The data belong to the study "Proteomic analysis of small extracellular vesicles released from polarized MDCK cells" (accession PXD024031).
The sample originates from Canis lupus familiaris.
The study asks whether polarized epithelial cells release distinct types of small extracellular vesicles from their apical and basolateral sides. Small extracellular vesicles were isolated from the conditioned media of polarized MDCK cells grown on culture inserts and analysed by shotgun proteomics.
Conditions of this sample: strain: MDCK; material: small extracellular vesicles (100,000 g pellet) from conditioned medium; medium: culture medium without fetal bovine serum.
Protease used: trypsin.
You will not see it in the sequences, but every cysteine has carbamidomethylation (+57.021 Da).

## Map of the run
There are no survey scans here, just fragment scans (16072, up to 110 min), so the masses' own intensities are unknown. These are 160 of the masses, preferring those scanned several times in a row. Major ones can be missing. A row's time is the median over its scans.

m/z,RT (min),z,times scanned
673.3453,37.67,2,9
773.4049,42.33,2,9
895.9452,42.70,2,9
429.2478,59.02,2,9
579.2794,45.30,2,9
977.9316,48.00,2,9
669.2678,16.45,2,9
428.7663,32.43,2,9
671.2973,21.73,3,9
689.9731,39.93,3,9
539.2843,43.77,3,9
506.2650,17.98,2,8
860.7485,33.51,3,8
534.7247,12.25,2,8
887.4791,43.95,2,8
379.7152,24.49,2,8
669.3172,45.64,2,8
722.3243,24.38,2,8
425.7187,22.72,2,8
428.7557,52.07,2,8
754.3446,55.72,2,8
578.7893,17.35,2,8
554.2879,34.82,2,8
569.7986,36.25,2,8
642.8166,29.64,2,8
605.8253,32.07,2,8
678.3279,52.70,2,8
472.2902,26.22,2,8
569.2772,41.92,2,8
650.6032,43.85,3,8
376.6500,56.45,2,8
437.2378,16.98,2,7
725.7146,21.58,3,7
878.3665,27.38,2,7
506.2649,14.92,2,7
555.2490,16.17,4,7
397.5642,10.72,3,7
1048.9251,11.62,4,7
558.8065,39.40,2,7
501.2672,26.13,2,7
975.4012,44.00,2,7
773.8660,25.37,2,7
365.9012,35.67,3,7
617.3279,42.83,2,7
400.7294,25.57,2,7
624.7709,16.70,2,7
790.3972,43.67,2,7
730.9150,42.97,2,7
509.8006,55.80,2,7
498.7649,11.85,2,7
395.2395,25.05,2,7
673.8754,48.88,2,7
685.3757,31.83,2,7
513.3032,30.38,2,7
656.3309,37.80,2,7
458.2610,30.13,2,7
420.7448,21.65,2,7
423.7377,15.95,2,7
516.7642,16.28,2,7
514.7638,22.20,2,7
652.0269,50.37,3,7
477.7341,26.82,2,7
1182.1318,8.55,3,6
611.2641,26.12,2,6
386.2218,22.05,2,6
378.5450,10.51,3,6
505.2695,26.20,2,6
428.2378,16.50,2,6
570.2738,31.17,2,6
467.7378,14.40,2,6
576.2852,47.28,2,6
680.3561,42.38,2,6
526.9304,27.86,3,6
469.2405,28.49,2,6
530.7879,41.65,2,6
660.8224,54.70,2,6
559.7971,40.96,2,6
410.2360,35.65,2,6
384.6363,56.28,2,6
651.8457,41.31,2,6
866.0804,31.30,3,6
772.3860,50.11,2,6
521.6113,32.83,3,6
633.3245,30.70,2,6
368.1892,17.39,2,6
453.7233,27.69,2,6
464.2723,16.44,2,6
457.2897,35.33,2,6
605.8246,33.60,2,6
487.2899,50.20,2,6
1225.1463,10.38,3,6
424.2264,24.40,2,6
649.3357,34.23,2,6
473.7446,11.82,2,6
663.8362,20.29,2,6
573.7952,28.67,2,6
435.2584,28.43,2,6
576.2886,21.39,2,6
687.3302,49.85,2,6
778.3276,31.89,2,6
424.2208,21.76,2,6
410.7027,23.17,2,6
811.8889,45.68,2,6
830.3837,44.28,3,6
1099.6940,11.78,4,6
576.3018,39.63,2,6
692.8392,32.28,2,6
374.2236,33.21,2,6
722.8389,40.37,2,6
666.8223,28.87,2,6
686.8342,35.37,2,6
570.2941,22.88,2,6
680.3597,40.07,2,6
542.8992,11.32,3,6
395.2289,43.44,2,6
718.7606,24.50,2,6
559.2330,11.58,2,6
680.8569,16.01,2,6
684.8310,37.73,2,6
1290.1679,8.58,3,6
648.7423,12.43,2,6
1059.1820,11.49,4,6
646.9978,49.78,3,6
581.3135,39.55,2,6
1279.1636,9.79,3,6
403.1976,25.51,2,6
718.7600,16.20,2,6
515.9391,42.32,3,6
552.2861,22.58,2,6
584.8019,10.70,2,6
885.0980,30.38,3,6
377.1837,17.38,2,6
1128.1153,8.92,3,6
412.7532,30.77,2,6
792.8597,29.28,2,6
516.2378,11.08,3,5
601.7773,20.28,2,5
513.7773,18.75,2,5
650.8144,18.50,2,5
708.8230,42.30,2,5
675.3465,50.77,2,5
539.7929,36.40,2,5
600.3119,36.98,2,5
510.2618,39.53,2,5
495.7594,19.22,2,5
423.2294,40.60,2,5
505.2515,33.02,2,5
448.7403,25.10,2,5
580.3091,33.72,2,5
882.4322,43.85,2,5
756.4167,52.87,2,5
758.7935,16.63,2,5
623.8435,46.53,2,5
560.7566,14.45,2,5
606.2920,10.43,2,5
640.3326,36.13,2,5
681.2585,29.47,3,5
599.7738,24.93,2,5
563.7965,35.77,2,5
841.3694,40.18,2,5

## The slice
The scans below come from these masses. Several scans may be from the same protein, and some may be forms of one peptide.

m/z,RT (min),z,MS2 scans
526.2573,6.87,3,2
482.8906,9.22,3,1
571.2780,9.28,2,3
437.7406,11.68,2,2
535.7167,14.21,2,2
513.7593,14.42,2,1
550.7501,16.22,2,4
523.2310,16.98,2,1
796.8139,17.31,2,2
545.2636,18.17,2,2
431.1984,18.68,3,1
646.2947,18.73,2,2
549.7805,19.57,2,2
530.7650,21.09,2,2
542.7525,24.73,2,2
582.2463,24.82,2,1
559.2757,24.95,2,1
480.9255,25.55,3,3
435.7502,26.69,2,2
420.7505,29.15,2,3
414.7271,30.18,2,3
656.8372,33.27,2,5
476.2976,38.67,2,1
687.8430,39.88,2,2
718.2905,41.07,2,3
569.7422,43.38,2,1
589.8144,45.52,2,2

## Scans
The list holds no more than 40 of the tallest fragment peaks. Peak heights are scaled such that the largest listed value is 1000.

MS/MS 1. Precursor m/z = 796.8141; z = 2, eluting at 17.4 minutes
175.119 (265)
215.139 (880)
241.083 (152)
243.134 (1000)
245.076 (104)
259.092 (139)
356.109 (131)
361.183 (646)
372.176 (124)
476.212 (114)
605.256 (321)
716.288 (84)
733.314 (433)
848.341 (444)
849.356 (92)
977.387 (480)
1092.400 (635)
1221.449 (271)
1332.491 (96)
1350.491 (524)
Peptide: LEEEDEDQEDGER (confidence 0.99)
From: Calpain-2 catalytic subunit (CAPN2, A0A8C0SUD0)
Peak annotations: 175.12 y_1; 215.14 a_2; 241.08 int EE-H2O; 243.13 b_2; 245.08 int ED; 259.09 int EE; 361.18 y_3; 372.18 b_3; 476.21 y_4; 605.26 y_5; 716.29 y_6-NH3; 733.31 y_6; 848.34 y_7; 977.39 y_8; 1092.40 y_9; 1221.45 y_10; 1332.49 y_11-H2O; 1350.49 y_11

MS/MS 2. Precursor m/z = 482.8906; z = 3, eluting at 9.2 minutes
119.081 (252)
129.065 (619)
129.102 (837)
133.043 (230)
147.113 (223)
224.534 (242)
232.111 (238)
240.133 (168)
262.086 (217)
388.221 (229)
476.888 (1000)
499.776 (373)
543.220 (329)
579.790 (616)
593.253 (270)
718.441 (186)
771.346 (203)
Peptide: QCCGTRPQAPSGK (confidence 0.90)
From: Solute carrier family 30 member 1 (SLC30A1, A0A8C0NB42)
Peak annotations: 129.10 y_1-H2O; 133.04 Imm-C(cam); 147.11 y_1; 388.22 y_4; 476.89 p-H2O 3+; 499.78 y_10 2+; 579.79 y_11 2+

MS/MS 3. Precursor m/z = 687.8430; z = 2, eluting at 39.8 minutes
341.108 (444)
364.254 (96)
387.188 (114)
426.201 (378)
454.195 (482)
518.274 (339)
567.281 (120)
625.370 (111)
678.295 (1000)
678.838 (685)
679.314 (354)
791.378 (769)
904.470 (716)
Peptide: QGDGLLICGTNAR (confidence 0.90)
From: Semaphorin-7A (SEMA7A, A0A8C0N792)
Peak annotations: 341.11 b_4-NH3; 387.19 y_7-H2O 2+; 454.20 b_5-NH3; 518.27 y_5; 567.28 b_6-NH3; 678.30 y_6; 678.84 p-H2O 2+; 791.38 y_7; 904.47 y_8

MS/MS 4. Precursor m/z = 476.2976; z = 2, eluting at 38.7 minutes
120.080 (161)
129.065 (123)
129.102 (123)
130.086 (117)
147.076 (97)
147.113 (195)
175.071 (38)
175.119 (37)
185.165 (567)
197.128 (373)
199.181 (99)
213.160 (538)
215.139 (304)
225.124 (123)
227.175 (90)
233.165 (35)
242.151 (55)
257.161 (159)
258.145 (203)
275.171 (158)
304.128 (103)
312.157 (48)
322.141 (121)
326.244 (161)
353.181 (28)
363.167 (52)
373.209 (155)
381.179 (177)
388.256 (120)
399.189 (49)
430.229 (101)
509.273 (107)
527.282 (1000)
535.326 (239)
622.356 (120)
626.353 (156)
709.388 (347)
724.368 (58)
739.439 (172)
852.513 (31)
Peptide: VLLVPGPEK (confidence 0.99)
From: Synaptic vesicle membrane protein VAT-1 homolog (VAT1, A0A8C0LX65)
Peak annotations: 129.10 y_1-H2O; 130.09 y_1-NH3; 147.11 y_1; 185.17 a_2; 197.13 int VP; 199.18 int LL-CO; 213.16 b_2; 227.18 int LL; 258.15 y_2-H2O; 326.24 b_3; 373.21 y_3; 381.18 int PGPE; 430.23 y_4; 509.27 y_5-H2O; 527.28 y_5; 626.35 y_6; 739.44 y_7; 852.51 y_8
Probable second peptide in the scan: ELSSFIQK (2+, m/z 476.26): 275.17 y_2; 388.26 y_3; 535.33 y_4; 622.36 y_5; 709.39 y_6

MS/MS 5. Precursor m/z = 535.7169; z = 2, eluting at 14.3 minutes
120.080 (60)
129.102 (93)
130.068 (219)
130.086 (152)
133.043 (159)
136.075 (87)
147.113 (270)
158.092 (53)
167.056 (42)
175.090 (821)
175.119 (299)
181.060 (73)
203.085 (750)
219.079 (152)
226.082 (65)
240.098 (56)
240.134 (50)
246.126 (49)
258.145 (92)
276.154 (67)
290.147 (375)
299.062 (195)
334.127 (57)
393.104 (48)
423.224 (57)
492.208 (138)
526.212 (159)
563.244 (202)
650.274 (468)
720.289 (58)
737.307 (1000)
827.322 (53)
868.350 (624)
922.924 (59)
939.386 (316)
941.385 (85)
Peptide: MAMSSASDDR (confidence 0.99)
From: Glypican-1 (GPC1, A0A8P0PP94)
Peak annotations: 158.09 y_1-NH3; 175.09 a_2; 175.12 y_1; 203.09 b_2; 219.08 int MS; 290.15 y_2; 334.13 b_3; 492.21 y_4; 563.24 y_5; 650.27 y_6; 720.29 y_7-NH3; 737.31 y_7; 868.35 y_8; 939.39 y_9

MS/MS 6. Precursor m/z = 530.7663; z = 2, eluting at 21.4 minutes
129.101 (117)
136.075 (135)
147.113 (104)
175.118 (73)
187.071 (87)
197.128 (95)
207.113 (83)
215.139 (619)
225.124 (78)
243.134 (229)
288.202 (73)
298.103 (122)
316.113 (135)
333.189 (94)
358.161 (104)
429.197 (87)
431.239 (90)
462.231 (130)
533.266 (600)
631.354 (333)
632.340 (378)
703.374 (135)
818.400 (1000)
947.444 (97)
Peptide: LEDAVAEASR (confidence 0.99)
From: Serine/threonine-protein kinase MRCK beta (CDC42BPB, A0A8C0S663)
Peak annotations: 175.12 y_1; 187.07 int DA; 215.14 a_2; 225.12 b_2-H2O; 243.13 b_2; 298.10 int EDA-H2O; 316.11 int EDA; 333.19 y_3; 358.16 b_3; 429.20 b_4; 462.23 y_4; 533.27 y_5; 632.34 y_6; 703.37 y_7; 818.40 y_8; 947.44 y_9

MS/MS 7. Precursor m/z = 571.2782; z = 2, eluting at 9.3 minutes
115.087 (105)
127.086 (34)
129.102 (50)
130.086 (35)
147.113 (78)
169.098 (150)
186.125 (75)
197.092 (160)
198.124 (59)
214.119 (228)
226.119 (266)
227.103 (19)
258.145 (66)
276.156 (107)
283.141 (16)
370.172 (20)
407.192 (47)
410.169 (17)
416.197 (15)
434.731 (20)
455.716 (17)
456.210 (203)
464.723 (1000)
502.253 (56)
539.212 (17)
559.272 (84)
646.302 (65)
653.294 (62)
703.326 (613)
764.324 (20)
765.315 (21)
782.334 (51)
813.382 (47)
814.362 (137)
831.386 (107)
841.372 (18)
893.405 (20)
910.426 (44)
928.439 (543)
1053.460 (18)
Peptide: VNPQGSGPEEK (confidence 0.99)
From: Glypican-1 (GPC1, A0A8P0PP94)
Peak annotations: 129.10 y_1-H2O; 130.09 y_1-NH3; 147.11 y_1; 186.13 a_2; 197.09 b_2-NH3; 198.12 int PQ-CO; 214.12 b_2; 226.12 int PQ; 227.10 int PE; 258.15 y_2-H2O; 276.16 y_2; 283.14 int PQG; 370.17 int PQGS; 407.19 y_8-H2O 2+; 416.20 y_8 2+; 455.72 y_9-H2O 2+; 456.21 y_9-NH3 2+; 464.72 y_9 2+; 502.25 y_4; 559.27 y_5; 646.30 y_6; 703.33 y_7; 813.38 y_8-H2O; 814.36 y_8-NH3; 831.39 y_8; 910.43 y_9-H2O; 928.44 y_9

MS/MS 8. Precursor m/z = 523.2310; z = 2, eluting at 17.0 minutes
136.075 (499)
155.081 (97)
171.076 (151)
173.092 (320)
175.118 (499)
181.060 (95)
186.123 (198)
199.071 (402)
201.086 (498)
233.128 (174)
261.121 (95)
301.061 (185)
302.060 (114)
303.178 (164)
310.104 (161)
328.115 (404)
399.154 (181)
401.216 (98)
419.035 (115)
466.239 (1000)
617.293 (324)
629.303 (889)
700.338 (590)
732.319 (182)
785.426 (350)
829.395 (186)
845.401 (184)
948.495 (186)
Peptide: ESEAYYQR (confidence 0.99)
From: Major prion protein (PRNP, O46501)
Peak annotations: 136.08 Imm-Y; 173.09 int EA-CO; 175.12 y_1; 199.07 b_2-H2O; 201.09 int EA; 303.18 y_2; 328.12 b_3-H2O; 399.15 b_4-H2O; 466.24 y_3; 629.30 y_4; 700.34 y_5

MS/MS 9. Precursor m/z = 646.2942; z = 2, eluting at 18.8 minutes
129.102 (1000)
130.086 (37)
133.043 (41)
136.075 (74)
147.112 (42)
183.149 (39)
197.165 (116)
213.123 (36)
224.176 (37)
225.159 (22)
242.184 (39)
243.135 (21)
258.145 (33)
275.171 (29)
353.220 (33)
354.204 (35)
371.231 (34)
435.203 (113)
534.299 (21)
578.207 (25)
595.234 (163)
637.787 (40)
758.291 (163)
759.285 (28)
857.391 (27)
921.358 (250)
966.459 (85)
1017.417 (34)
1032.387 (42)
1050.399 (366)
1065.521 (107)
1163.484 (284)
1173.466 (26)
Peptide: KLEYYCCQK (confidence 0.99)
From: MAC-inhibitory protein (A0A8C0P373)
Peak annotations: 129.10 y_1-H2O; 130.09 y_1-NH3; 133.04 Imm-C(cam); 136.08 Imm-Y; 147.11 y_1; 224.18 b_2-H2O; 225.16 b_2-NH3; 242.18 b_2; 243.14 int LE; 258.15 y_2-NH3; 275.17 y_2; 353.22 b_3-H2O; 354.20 b_3-NH3; 371.23 b_3; 435.20 y_3; 534.30 b_4; 578.21 y_4-NH3; 595.23 y_4; 637.79 p-NH3 2+; 758.29 y_5; 857.39 b_6; 921.36 y_6; 1017.42 b_7; 1032.39 y_7-H2O; 1050.40 y_7; 1163.48 y_8

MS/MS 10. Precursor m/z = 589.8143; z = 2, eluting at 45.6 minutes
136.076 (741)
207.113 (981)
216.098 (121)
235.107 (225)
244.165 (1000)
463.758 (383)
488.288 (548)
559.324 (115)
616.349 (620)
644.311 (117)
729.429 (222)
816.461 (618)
Peptide: AYQSLGAPFPK (confidence 0.99)
From: VGF nerve growth factor inducible (VGF, A0A8I3MBU3)
Peak annotations: 136.08 Imm-Y; 207.11 a_2; 216.10 int QS; 235.11 b_2; 244.17 y_2; 463.76 y_9-H2O 2+; 488.29 y_4; 559.32 y_5; 616.35 y_6; 729.43 y_7; 816.46 y_8

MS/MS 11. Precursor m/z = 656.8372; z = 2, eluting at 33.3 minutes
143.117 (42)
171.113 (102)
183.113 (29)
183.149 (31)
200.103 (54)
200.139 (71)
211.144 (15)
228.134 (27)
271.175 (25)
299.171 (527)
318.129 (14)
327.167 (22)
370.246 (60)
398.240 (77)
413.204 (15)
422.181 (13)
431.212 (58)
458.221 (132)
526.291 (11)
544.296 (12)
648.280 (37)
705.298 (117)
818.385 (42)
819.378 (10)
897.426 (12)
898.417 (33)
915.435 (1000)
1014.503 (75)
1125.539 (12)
Peptide: VAQVPLGPECSR (confidence 0.99)
From: Glypican-1 (GPC1, A0A8P0PP94)
Peak annotations: 143.12 a_2; 171.11 b_2; 183.15 int PL-CO; 200.10 int AQ; 200.14 int QV-CO; 211.14 int PL; 228.13 int QV; 271.18 a_3; 299.17 b_3; 370.25 a_4; 398.24 b_4; 422.18 y_3; 458.22 y_8 2+; 648.28 y_5; 705.30 y_6; 818.39 y_7; 897.43 y_8-H2O; 898.42 y_8-NH3; 915.44 y_8; 1014.50 y_9; 1125.54 y_10-NH3

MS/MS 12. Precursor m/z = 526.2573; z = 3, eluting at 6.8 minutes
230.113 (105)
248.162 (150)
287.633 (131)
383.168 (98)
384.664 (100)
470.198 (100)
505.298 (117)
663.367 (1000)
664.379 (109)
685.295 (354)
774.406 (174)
Peptide: ASSHSSQTQGTGSITK (confidence 0.90)
From: Prelamin-A/C (LMNA, A0A8C0TCD0)
Peak annotations: 230.11 int QT; 248.16 y_2; 383.17 b_4; 384.66 b_8-H2O 2+; 470.20 b_5; 505.30 y_5; 663.37 y_7; 685.30 b_7; 774.41 y_8-NH3

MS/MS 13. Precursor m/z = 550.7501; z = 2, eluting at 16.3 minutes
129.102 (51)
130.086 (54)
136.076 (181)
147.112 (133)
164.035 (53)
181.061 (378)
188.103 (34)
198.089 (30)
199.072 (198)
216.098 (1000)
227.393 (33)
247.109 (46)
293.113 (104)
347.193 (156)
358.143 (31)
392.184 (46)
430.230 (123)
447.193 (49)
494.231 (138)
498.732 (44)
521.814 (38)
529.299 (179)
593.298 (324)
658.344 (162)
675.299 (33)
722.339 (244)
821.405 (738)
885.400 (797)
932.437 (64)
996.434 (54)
Peptide: SQYEVM[Oxidation]AEK (confidence 0.99)
From: Keratin, type I cytoskeletal 19 (KRT14, A0A8I3NXE8) (or a close relative)
Peak annotations: 129.10 y_1-H2O; 130.09 y_1-NH3; 136.08 Imm-Y; 147.11 y_1; 188.10 a_2; 198.09 b_2-H2O; 199.07 b_2-NH3; 216.10 b_2; 247.11 int VM[Oxidation]; 293.11 int YE; 347.19 y_3; 392.18 int YEV; 430.23 y_4-CH4SO; 447.19 int EVM[Oxidation]A; 494.23 y_4; 529.30 y_5-CH4SO; 593.30 y_5; 658.34 y_6-CH4SO; 722.34 y_6; 821.41 y_7-CH4SO; 885.40 y_7; 996.43 y_8-NH3

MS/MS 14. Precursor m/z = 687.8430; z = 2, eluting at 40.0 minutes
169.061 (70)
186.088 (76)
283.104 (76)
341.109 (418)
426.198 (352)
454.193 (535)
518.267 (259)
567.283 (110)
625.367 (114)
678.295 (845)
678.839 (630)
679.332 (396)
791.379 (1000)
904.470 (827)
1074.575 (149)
Same precursor as scan 3 and at about the same time. The peaks in common include that scan's y_5, y_6, y_7 and y_8.
Peptide: QGDGLLICGTNAR (confidence 0.99)
From: Semaphorin-7A (SEMA7A, A0A8C0N792)
Peak annotations: 169.06 b_2-NH3; 186.09 b_2; 283.10 b_3-H2O; 341.11 b_4-NH3; 454.19 b_5-NH3; 518.27 y_5; 567.28 b_6-NH3; 678.30 y_6; 678.84 p-H2O 2+; 679.33 p-NH3 2+; 791.38 y_7; 904.47 y_8; 1074.58 y_10

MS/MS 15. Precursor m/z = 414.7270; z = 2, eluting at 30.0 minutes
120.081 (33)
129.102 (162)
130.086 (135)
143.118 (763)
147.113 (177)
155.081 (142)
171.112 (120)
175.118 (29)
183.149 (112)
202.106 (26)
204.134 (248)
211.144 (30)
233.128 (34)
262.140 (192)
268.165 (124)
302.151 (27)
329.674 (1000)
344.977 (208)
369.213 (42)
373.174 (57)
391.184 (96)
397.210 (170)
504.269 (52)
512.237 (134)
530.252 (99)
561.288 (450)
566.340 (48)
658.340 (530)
Peptide: GIPGIEDK (confidence 0.99)
From: Transketolase (TKT, A0A8I3Q4Y1)
Peak annotations: 129.10 y_1-H2O; 130.09 y_1-NH3; 143.12 a_2; 147.11 y_1; 155.08 int PG; 171.11 b_2; 183.15 int IP-CO; 211.14 int IP; 262.14 y_2; 268.17 b_3; 329.67 y_6 2+; 373.17 y_3-H2O; 391.18 y_3; 397.21 int PGIE; 504.27 y_4; 512.24 int PGIED; 561.29 y_5; 658.34 y_6

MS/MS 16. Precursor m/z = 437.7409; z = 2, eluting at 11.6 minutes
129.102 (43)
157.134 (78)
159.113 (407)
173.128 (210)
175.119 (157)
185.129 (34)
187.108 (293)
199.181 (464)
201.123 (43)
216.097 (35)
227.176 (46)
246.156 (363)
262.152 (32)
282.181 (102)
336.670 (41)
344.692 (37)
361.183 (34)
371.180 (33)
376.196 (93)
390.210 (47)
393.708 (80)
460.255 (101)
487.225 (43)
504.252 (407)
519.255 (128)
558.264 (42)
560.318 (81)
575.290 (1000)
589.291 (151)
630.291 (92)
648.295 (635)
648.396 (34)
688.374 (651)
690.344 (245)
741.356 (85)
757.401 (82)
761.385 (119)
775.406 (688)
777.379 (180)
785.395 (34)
Peptide: VSLAQNSR (confidence 0.99)
From: Semaphorin-7A (SEMA7A, A0A8C0N792)
Peak annotations: 157.13 int LA-CO; 159.11 a_2; 173.13 int SL-CO; 175.12 y_1; 185.13 int LA; 187.11 b_2; 201.12 int SL; 262.15 y_2; 282.18 b_3-H2O; 344.69 y_6 2+; 376.20 y_3; 487.23 y_4-NH3; 504.25 y_4; 558.26 y_5-NH3; 575.29 y_5; 688.37 y_6; 757.40 y_7-H2O; 775.41 y_7
Probable second peptide in the scan: VSTEVDAR (2+, m/z 438.72): 246.16 y_2; 361.18 y_3; 460.26 y_4; 589.29 y_5; 690.34 y_6; 777.38 y_7

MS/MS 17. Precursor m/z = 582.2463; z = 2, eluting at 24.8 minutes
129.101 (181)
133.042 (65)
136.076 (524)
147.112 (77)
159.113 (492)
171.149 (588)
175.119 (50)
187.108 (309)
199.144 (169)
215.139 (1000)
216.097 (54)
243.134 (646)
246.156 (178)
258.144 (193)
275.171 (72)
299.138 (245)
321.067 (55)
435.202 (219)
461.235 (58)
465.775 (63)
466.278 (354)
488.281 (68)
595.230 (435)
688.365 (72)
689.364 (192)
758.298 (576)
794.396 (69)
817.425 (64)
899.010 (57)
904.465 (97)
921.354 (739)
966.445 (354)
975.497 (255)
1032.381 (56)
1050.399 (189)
Compared with scan 9, the neutral mass is about 128.10 Da lighter. The peaks in common include that scan's y_1, y_2, y_3, y_4, y_5, y_6 and y_7. Moved by the same mass: scan 9's b_3 to 243.13 (b_2 here).
Peptide: LEYYCCQK (confidence 0.99)
From: MAC-inhibitory protein (A0A8C0P373)
Peak annotations: 129.10 y_1-H2O; 133.04 Imm-C(cam); 136.08 Imm-Y; 147.11 y_1; 215.14 a_2; 243.13 b_2; 258.14 y_2-NH3; 275.17 y_2; 321.07 int CC; 435.20 y_3; 595.23 y_4; 758.30 y_5; 921.35 y_6; 1032.38 y_7-H2O; 1050.40 y_7

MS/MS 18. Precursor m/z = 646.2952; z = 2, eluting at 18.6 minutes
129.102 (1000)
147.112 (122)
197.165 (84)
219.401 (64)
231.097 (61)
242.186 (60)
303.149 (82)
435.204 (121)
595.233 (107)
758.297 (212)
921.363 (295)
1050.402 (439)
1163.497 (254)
Same precursor as scan 9 and at about the same time. Recurring here: scan 9's b_2, y_1, y_3, y_4, y_5, y_6, y_7 and y_8.
Peptide: KLEYYCCQK (confidence 0.99)
From: MAC-inhibitory protein (A0A8C0P373)
Peak annotations: 129.10 y_1-H2O; 147.11 y_1; 242.19 b_2; 435.20 y_3; 595.23 y_4; 758.30 y_5; 921.36 y_6; 1050.40 y_7; 1163.50 y_8

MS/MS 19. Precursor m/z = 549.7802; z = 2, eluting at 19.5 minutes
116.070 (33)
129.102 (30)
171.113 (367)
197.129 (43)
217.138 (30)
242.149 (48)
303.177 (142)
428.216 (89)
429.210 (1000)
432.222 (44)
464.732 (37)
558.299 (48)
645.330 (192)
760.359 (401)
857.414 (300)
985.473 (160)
Peptide: no confident match

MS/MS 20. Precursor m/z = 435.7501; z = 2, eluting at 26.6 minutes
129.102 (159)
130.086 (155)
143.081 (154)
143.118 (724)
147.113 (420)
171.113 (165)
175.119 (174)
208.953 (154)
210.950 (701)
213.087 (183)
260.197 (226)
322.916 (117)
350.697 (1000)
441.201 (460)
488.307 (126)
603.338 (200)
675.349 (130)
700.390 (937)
Peptide: VAPDVELK (confidence 0.98)
From: Protein ABHD14A (ACY1, A0A8C0MVF1)
Peak annotations: 129.10 y_1-H2O; 130.09 y_1-NH3; 143.12 a_2; 147.11 y_1; 171.11 b_2; 213.09 int PD; 260.20 y_2; 350.70 y_6 2+; 441.20 int PDVE; 488.31 y_4; 603.34 y_5; 700.39 y_6

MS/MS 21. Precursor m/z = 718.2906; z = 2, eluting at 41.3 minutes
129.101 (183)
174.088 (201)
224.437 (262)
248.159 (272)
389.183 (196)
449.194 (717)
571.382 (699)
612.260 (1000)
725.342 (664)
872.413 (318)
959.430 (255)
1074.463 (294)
Peptide: NSCDSFIYGGCR (confidence 0.99)
From: Kunitz-type protease inhibitor 2 (LOC119878551, A0A8C0SQ70)
Peak annotations: 174.09 a_2; 449.19 y_4; 612.26 y_5; 725.34 y_6; 872.41 y_7; 959.43 y_8; 1074.46 y_9

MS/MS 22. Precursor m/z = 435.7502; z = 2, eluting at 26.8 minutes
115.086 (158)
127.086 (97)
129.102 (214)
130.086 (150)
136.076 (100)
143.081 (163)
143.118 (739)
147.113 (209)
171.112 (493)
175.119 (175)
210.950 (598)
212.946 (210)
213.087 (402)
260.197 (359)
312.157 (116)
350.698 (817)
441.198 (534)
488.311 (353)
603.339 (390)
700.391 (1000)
Same precursor as scan 20 and at about the same time. Shared peaks include scan 20's b_2, y_1, y_2, y_4, y_5, y_6 and y_6 2+.
Peptide: VAPDVELK (confidence 0.98)
From: Protein ABHD14A (ACY1, A0A8C0MVF1)
Peak annotations: 129.10 y_1-H2O; 130.09 y_1-NH3; 143.12 a_2; 147.11 y_1; 171.11 b_2; 213.09 int PD; 260.20 y_2; 312.16 int PDV; 350.70 y_6 2+; 441.20 int PDVE; 488.31 y_4; 603.34 y_5; 700.39 y_6

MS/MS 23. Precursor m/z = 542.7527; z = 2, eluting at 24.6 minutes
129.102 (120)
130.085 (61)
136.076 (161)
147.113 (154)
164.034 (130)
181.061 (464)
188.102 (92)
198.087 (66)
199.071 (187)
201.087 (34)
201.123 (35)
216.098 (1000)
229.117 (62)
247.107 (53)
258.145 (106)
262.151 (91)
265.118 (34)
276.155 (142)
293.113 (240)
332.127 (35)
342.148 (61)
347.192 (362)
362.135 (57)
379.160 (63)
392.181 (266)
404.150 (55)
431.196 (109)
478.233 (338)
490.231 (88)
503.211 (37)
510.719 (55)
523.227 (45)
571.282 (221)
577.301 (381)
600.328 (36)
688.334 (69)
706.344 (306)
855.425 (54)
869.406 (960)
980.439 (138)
Compared with scan 13, the neutral mass is about 15.99 Da lighter. Shared peaks include that scan's b_2, y_1 and y_3. Shifted by that mass: that scan's y_4 to 478.23, y_5 to 577.30, y_6 to 706.34, y_7 to 869.41.
Peptide: SQYEVMAEK (confidence 0.99)
From: Keratin, type I cytoskeletal 19 (KRT14, A0A8I3NXE8) (or a close relative)
Peak annotations: 129.10 y_1-H2O; 130.09 y_1-NH3; 136.08 Imm-Y; 147.11 y_1; 188.10 a_2; 198.09 b_2-H2O; 199.07 b_2-NH3; 201.09 int AE; 201.12 int EV-CO; 216.10 b_2; 229.12 int EV; 258.15 y_2-H2O; 265.12 int YE-CO; 276.16 y_2; 293.11 int YE; 332.13 int MAE; 347.19 y_3; 362.14 b_3-NH3; 379.16 b_3; 392.18 int YEV; 431.20 int EVMA; 478.23 y_4; 490.23 y_8-H2O 2+; 577.30 y_5; 688.33 y_6-H2O; 706.34 y_6; 869.41 y_7; 980.44 y_8-NH3

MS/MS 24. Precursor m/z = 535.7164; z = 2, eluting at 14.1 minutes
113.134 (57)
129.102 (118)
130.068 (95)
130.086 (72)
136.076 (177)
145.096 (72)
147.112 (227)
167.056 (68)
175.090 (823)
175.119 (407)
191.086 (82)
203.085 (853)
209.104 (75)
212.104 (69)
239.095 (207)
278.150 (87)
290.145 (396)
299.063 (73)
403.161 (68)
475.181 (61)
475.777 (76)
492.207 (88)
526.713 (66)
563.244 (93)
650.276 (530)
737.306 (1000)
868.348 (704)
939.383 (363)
The same precursor as scan 5 and at about the same time. Recurring here: scan 5's y_1, y_2, y_4, y_5, y_6, y_7, y_8 and y_9.
Peptide: MAMSSASDDR (confidence 0.99)
From: Glypican-1 (GPC1, A0A8P0PP94)
Peak annotations: 175.09 a_2; 175.12 y_1; 203.09 b_2; 290.15 y_2; 475.18 y_4-NH3; 492.21 y_4; 526.71 p-H2O 2+; 563.24 y_5; 650.28 y_6; 737.31 y_7; 868.35 y_8; 939.38 y_9

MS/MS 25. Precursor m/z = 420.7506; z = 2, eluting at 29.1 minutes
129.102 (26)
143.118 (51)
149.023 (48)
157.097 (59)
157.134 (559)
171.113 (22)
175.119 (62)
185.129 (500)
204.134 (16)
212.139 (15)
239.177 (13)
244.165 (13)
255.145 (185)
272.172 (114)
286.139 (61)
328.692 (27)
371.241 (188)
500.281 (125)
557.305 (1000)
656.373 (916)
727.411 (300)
Peptide: LAVGEVPR (confidence 0.99)
From: Transketolase (TKT, A0A8I3Q4Y1)
Peak annotations: 129.10 int VG-CO; 143.12 int AV-CO; 157.10 int VG; 157.13 a_2; 171.11 int AV; 175.12 y_1; 185.13 b_2; 255.15 y_2-NH3; 272.17 y_2; 286.14 int VGE; 328.69 y_6 2+; 371.24 y_3; 500.28 y_4; 557.31 y_5; 656.37 y_6; 727.41 y_7

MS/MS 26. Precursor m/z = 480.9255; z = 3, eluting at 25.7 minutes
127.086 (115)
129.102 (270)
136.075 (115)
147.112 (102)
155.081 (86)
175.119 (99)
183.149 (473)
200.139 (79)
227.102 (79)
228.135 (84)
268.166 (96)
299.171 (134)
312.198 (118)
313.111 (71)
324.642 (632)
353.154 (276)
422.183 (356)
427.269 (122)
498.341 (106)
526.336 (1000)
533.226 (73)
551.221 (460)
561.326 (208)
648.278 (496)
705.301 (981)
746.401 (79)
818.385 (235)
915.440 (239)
Against scan 11, the neutral mass is about 128.09 Da heavier. Recurring here: scan 11's y_3, y_5, y_6, y_7 and y_8. Shifted by that mass: that scan's b_3 to 427.27 (b_4 here), b_4 to 526.34 (b_5 here).
Peptide: KVAQVPLGPECSR (confidence 0.99)
From: Glypican-1 (GPC1, A0A8P0PP94)
Peak annotations: 127.09 int GP-CO; 155.08 int GP; 175.12 y_1; 200.14 int QV-CO; 227.10 int PE; 228.14 int QV; 268.17 int PLG; 299.17 int VAQ; 312.20 b_6 2+; 324.64 y_5 2+; 353.15 y_6 2+; 422.18 y_3; 427.27 b_4; 498.34 a_5; 526.34 b_5; 551.22 y_4; 648.28 y_5; 705.30 y_6; 818.39 y_7; 915.44 y_8

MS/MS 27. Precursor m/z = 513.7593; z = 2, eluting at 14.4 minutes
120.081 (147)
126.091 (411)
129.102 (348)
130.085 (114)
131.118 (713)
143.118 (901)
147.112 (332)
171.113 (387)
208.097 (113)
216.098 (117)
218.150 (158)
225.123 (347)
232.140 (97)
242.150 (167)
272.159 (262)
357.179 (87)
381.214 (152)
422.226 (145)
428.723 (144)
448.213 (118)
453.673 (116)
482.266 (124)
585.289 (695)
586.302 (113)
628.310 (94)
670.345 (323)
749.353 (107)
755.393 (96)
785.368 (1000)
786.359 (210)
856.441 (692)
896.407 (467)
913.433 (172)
Peptide: LQDTSTYAK (confidence 0.99)
From: Desmoplakin (DSP, A0A8I3P212)
Peak annotations: 129.10 y_1-H2O; 130.09 y_1-NH3; 147.11 y_1; 218.15 y_2; 225.12 b_2-NH3; 242.15 b_2; 357.18 b_3; 381.21 y_3; 448.21 y_8-H2O 2+; 482.27 y_4; 670.35 y_6; 785.37 y_7; 896.41 y_8-NH3; 913.43 y_8

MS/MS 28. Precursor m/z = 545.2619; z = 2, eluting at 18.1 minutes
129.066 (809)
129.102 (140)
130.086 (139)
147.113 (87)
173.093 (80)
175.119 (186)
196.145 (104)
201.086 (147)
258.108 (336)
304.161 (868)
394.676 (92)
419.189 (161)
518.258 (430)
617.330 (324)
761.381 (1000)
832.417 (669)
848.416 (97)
Peptide: GAEAGSVVDER (confidence 0.99)
From: Ribitol-5-phosphate transferase (FKRP, A0A8C0Q055)
Peak annotations: 129.07 b_2; 173.09 int AE-CO; 175.12 y_1; 201.09 int AE; 258.11 b_3; 304.16 y_2; 419.19 y_3; 518.26 y_4; 617.33 y_5; 761.38 y_7; 832.42 y_8

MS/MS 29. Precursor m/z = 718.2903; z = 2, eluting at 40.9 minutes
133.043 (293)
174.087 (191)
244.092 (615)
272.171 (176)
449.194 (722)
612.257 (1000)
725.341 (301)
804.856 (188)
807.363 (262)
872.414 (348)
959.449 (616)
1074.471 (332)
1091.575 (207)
Same precursor as scan 21 and at about the same time. Shared peaks include scan 21's y_4, y_5, y_6, y_7, y_8 and y_9.
Peptide: NSCDSFIYGGCR (confidence 0.99)
From: Kunitz-type protease inhibitor 2 (LOC119878551, A0A8C0SQ70)
Peak annotations: 133.04 Imm-C(cam); 174.09 a_2; 449.19 y_4; 612.26 y_5; 725.34 y_6; 872.41 y_7; 959.45 y_8; 1074.47 y_9

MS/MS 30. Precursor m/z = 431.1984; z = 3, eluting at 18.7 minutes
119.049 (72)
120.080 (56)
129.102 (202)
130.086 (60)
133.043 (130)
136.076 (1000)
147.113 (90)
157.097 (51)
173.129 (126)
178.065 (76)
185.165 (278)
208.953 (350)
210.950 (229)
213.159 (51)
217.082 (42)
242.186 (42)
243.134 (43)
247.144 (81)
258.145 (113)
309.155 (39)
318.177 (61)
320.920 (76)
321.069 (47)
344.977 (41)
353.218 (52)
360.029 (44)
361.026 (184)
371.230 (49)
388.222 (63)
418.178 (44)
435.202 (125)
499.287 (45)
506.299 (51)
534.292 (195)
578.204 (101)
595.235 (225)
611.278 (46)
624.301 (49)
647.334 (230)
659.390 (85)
The same neutral mass as scan 9, at another charge and at about the same time. Shared peaks include that scan's b_2, b_3, b_4, y_1, y_3 and y_4.
Peptide: KLEYYCCQK (confidence 0.99)
From: MAC-inhibitory protein (A0A8C0P373)
Peak annotations: 129.10 y_1-H2O; 130.09 y_1-NH3; 133.04 Imm-C(cam); 136.08 Imm-Y; 147.11 y_1; 242.19 b_2; 243.13 int LE; 258.15 y_2-NH3; 321.07 int CC; 353.22 b_3-H2O; 371.23 b_3; 418.18 y_3-NH3; 435.20 y_3; 506.30 a_4; 534.29 b_4; 578.20 y_4-NH3; 595.24 y_4

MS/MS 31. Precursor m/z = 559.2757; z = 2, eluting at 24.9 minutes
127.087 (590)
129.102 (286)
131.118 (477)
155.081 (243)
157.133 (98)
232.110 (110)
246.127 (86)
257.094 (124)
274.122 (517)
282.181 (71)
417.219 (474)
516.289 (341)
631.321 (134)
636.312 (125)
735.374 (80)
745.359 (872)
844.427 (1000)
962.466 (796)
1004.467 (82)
Peptide: LCVNDVGGQR (confidence 0.99)
From: Semaphorin 3E (A0A8C0TCW5)
Peak annotations: 246.13 a_2; 274.12 b_2; 417.22 y_4; 516.29 y_5; 631.32 y_6; 745.36 y_7; 844.43 y_8; 1004.47 y_9

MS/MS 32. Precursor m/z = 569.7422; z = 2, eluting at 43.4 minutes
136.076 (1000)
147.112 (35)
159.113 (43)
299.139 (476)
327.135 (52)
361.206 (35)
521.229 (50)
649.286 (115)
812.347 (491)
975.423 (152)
Peptide: YYYQCWR (confidence 0.99)
From: MAC-inhibitory protein (A0A8C0P373)
Peak annotations: 136.08 Imm-Y; 299.14 a_2; 327.14 b_2; 521.23 y_3; 649.29 y_4; 812.35 y_5; 975.42 y_6

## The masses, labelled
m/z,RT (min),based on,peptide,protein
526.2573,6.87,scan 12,ASSHSSQTQGTGSITK,LMNA
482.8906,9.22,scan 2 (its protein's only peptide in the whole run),QCCGTRPQAPSGK,SLC30A1 (rests on one peptide)
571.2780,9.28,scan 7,VNPQGSGPEEK,GPC1
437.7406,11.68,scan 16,VSLAQNSR,SEMA7A
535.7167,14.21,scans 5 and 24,MAMSSASDDR,GPC1
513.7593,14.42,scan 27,LQDTSTYAK,DSP
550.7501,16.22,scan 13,SQYEVM[Oxidation]AEK,KRT14 (or a close relative)
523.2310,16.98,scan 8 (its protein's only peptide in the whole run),ESEAYYQR,PRNP (rests on one peptide)
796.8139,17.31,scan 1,LEEEDEDQEDGER,CAPN2
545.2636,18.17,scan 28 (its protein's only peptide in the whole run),GAEAGSVVDER,FKRP (rests on one peptide)
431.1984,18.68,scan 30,KLEYYCCQK,MAC-inhibitory protein (A0A8C0P373)
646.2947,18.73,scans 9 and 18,KLEYYCCQK,MAC-inhibitory protein (A0A8C0P373)
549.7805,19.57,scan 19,unknown,-
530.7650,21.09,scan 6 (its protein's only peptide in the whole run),LEDAVAEASR,CDC42BPB (rests on one peptide)
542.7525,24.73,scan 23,SQYEVMAEK,KRT14 (or a close relative)
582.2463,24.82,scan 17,LEYYCCQK,MAC-inhibitory protein (A0A8C0P373)
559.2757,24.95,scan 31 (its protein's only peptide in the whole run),LCVNDVGGQR,Semaphorin 3E (A0A8C0TCW5) (rests on one peptide)
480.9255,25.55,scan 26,KVAQVPLGPECSR,GPC1
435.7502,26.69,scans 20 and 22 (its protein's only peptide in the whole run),VAPDVELK,ACY1 (rests on one peptide)
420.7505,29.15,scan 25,LAVGEVPR,TKT
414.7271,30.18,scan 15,GIPGIEDK,TKT
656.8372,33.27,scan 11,VAQVPLGPECSR,GPC1
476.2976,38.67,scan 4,VLLVPGPEK,VAT1
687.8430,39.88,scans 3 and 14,QGDGLLICGTNAR,SEMA7A
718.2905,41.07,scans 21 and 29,NSCDSFIYGGCR,Kunitz-type protease inhibitor 2 (A0A8C0SQ70)
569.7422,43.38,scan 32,YYYQCWR,MAC-inhibitory protein (A0A8C0P373)
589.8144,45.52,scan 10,AYQSLGAPFPK,VGF

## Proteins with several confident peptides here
- Scans 3, 14 and 16: 2 peptides of Semaphorin-7A (SEMA7A, A0A8C0N792). These scans cover residues 134-146 and 554-561 of its 666 residues.
- Scans 5, 7, 11, 24 and 26: 4 peptides of Glypican-1 (GPC1, A0A8P0PP94). These scans cover residues 236-248, 348-358 and 405-414 of its 664 residues.
- Scans 9, 17, 18, 30 and 32: 3 peptides of MAC-inhibitory protein (A0A8C0P373). These scans cover residues 77-83 and 100-108 of its 139 residues.
- Scans 15 and 25: 2 peptides of Transketolase (TKT, A0A8I3Q4Y1). These scans cover residues 299-306 and 639-646 of its 675 residues.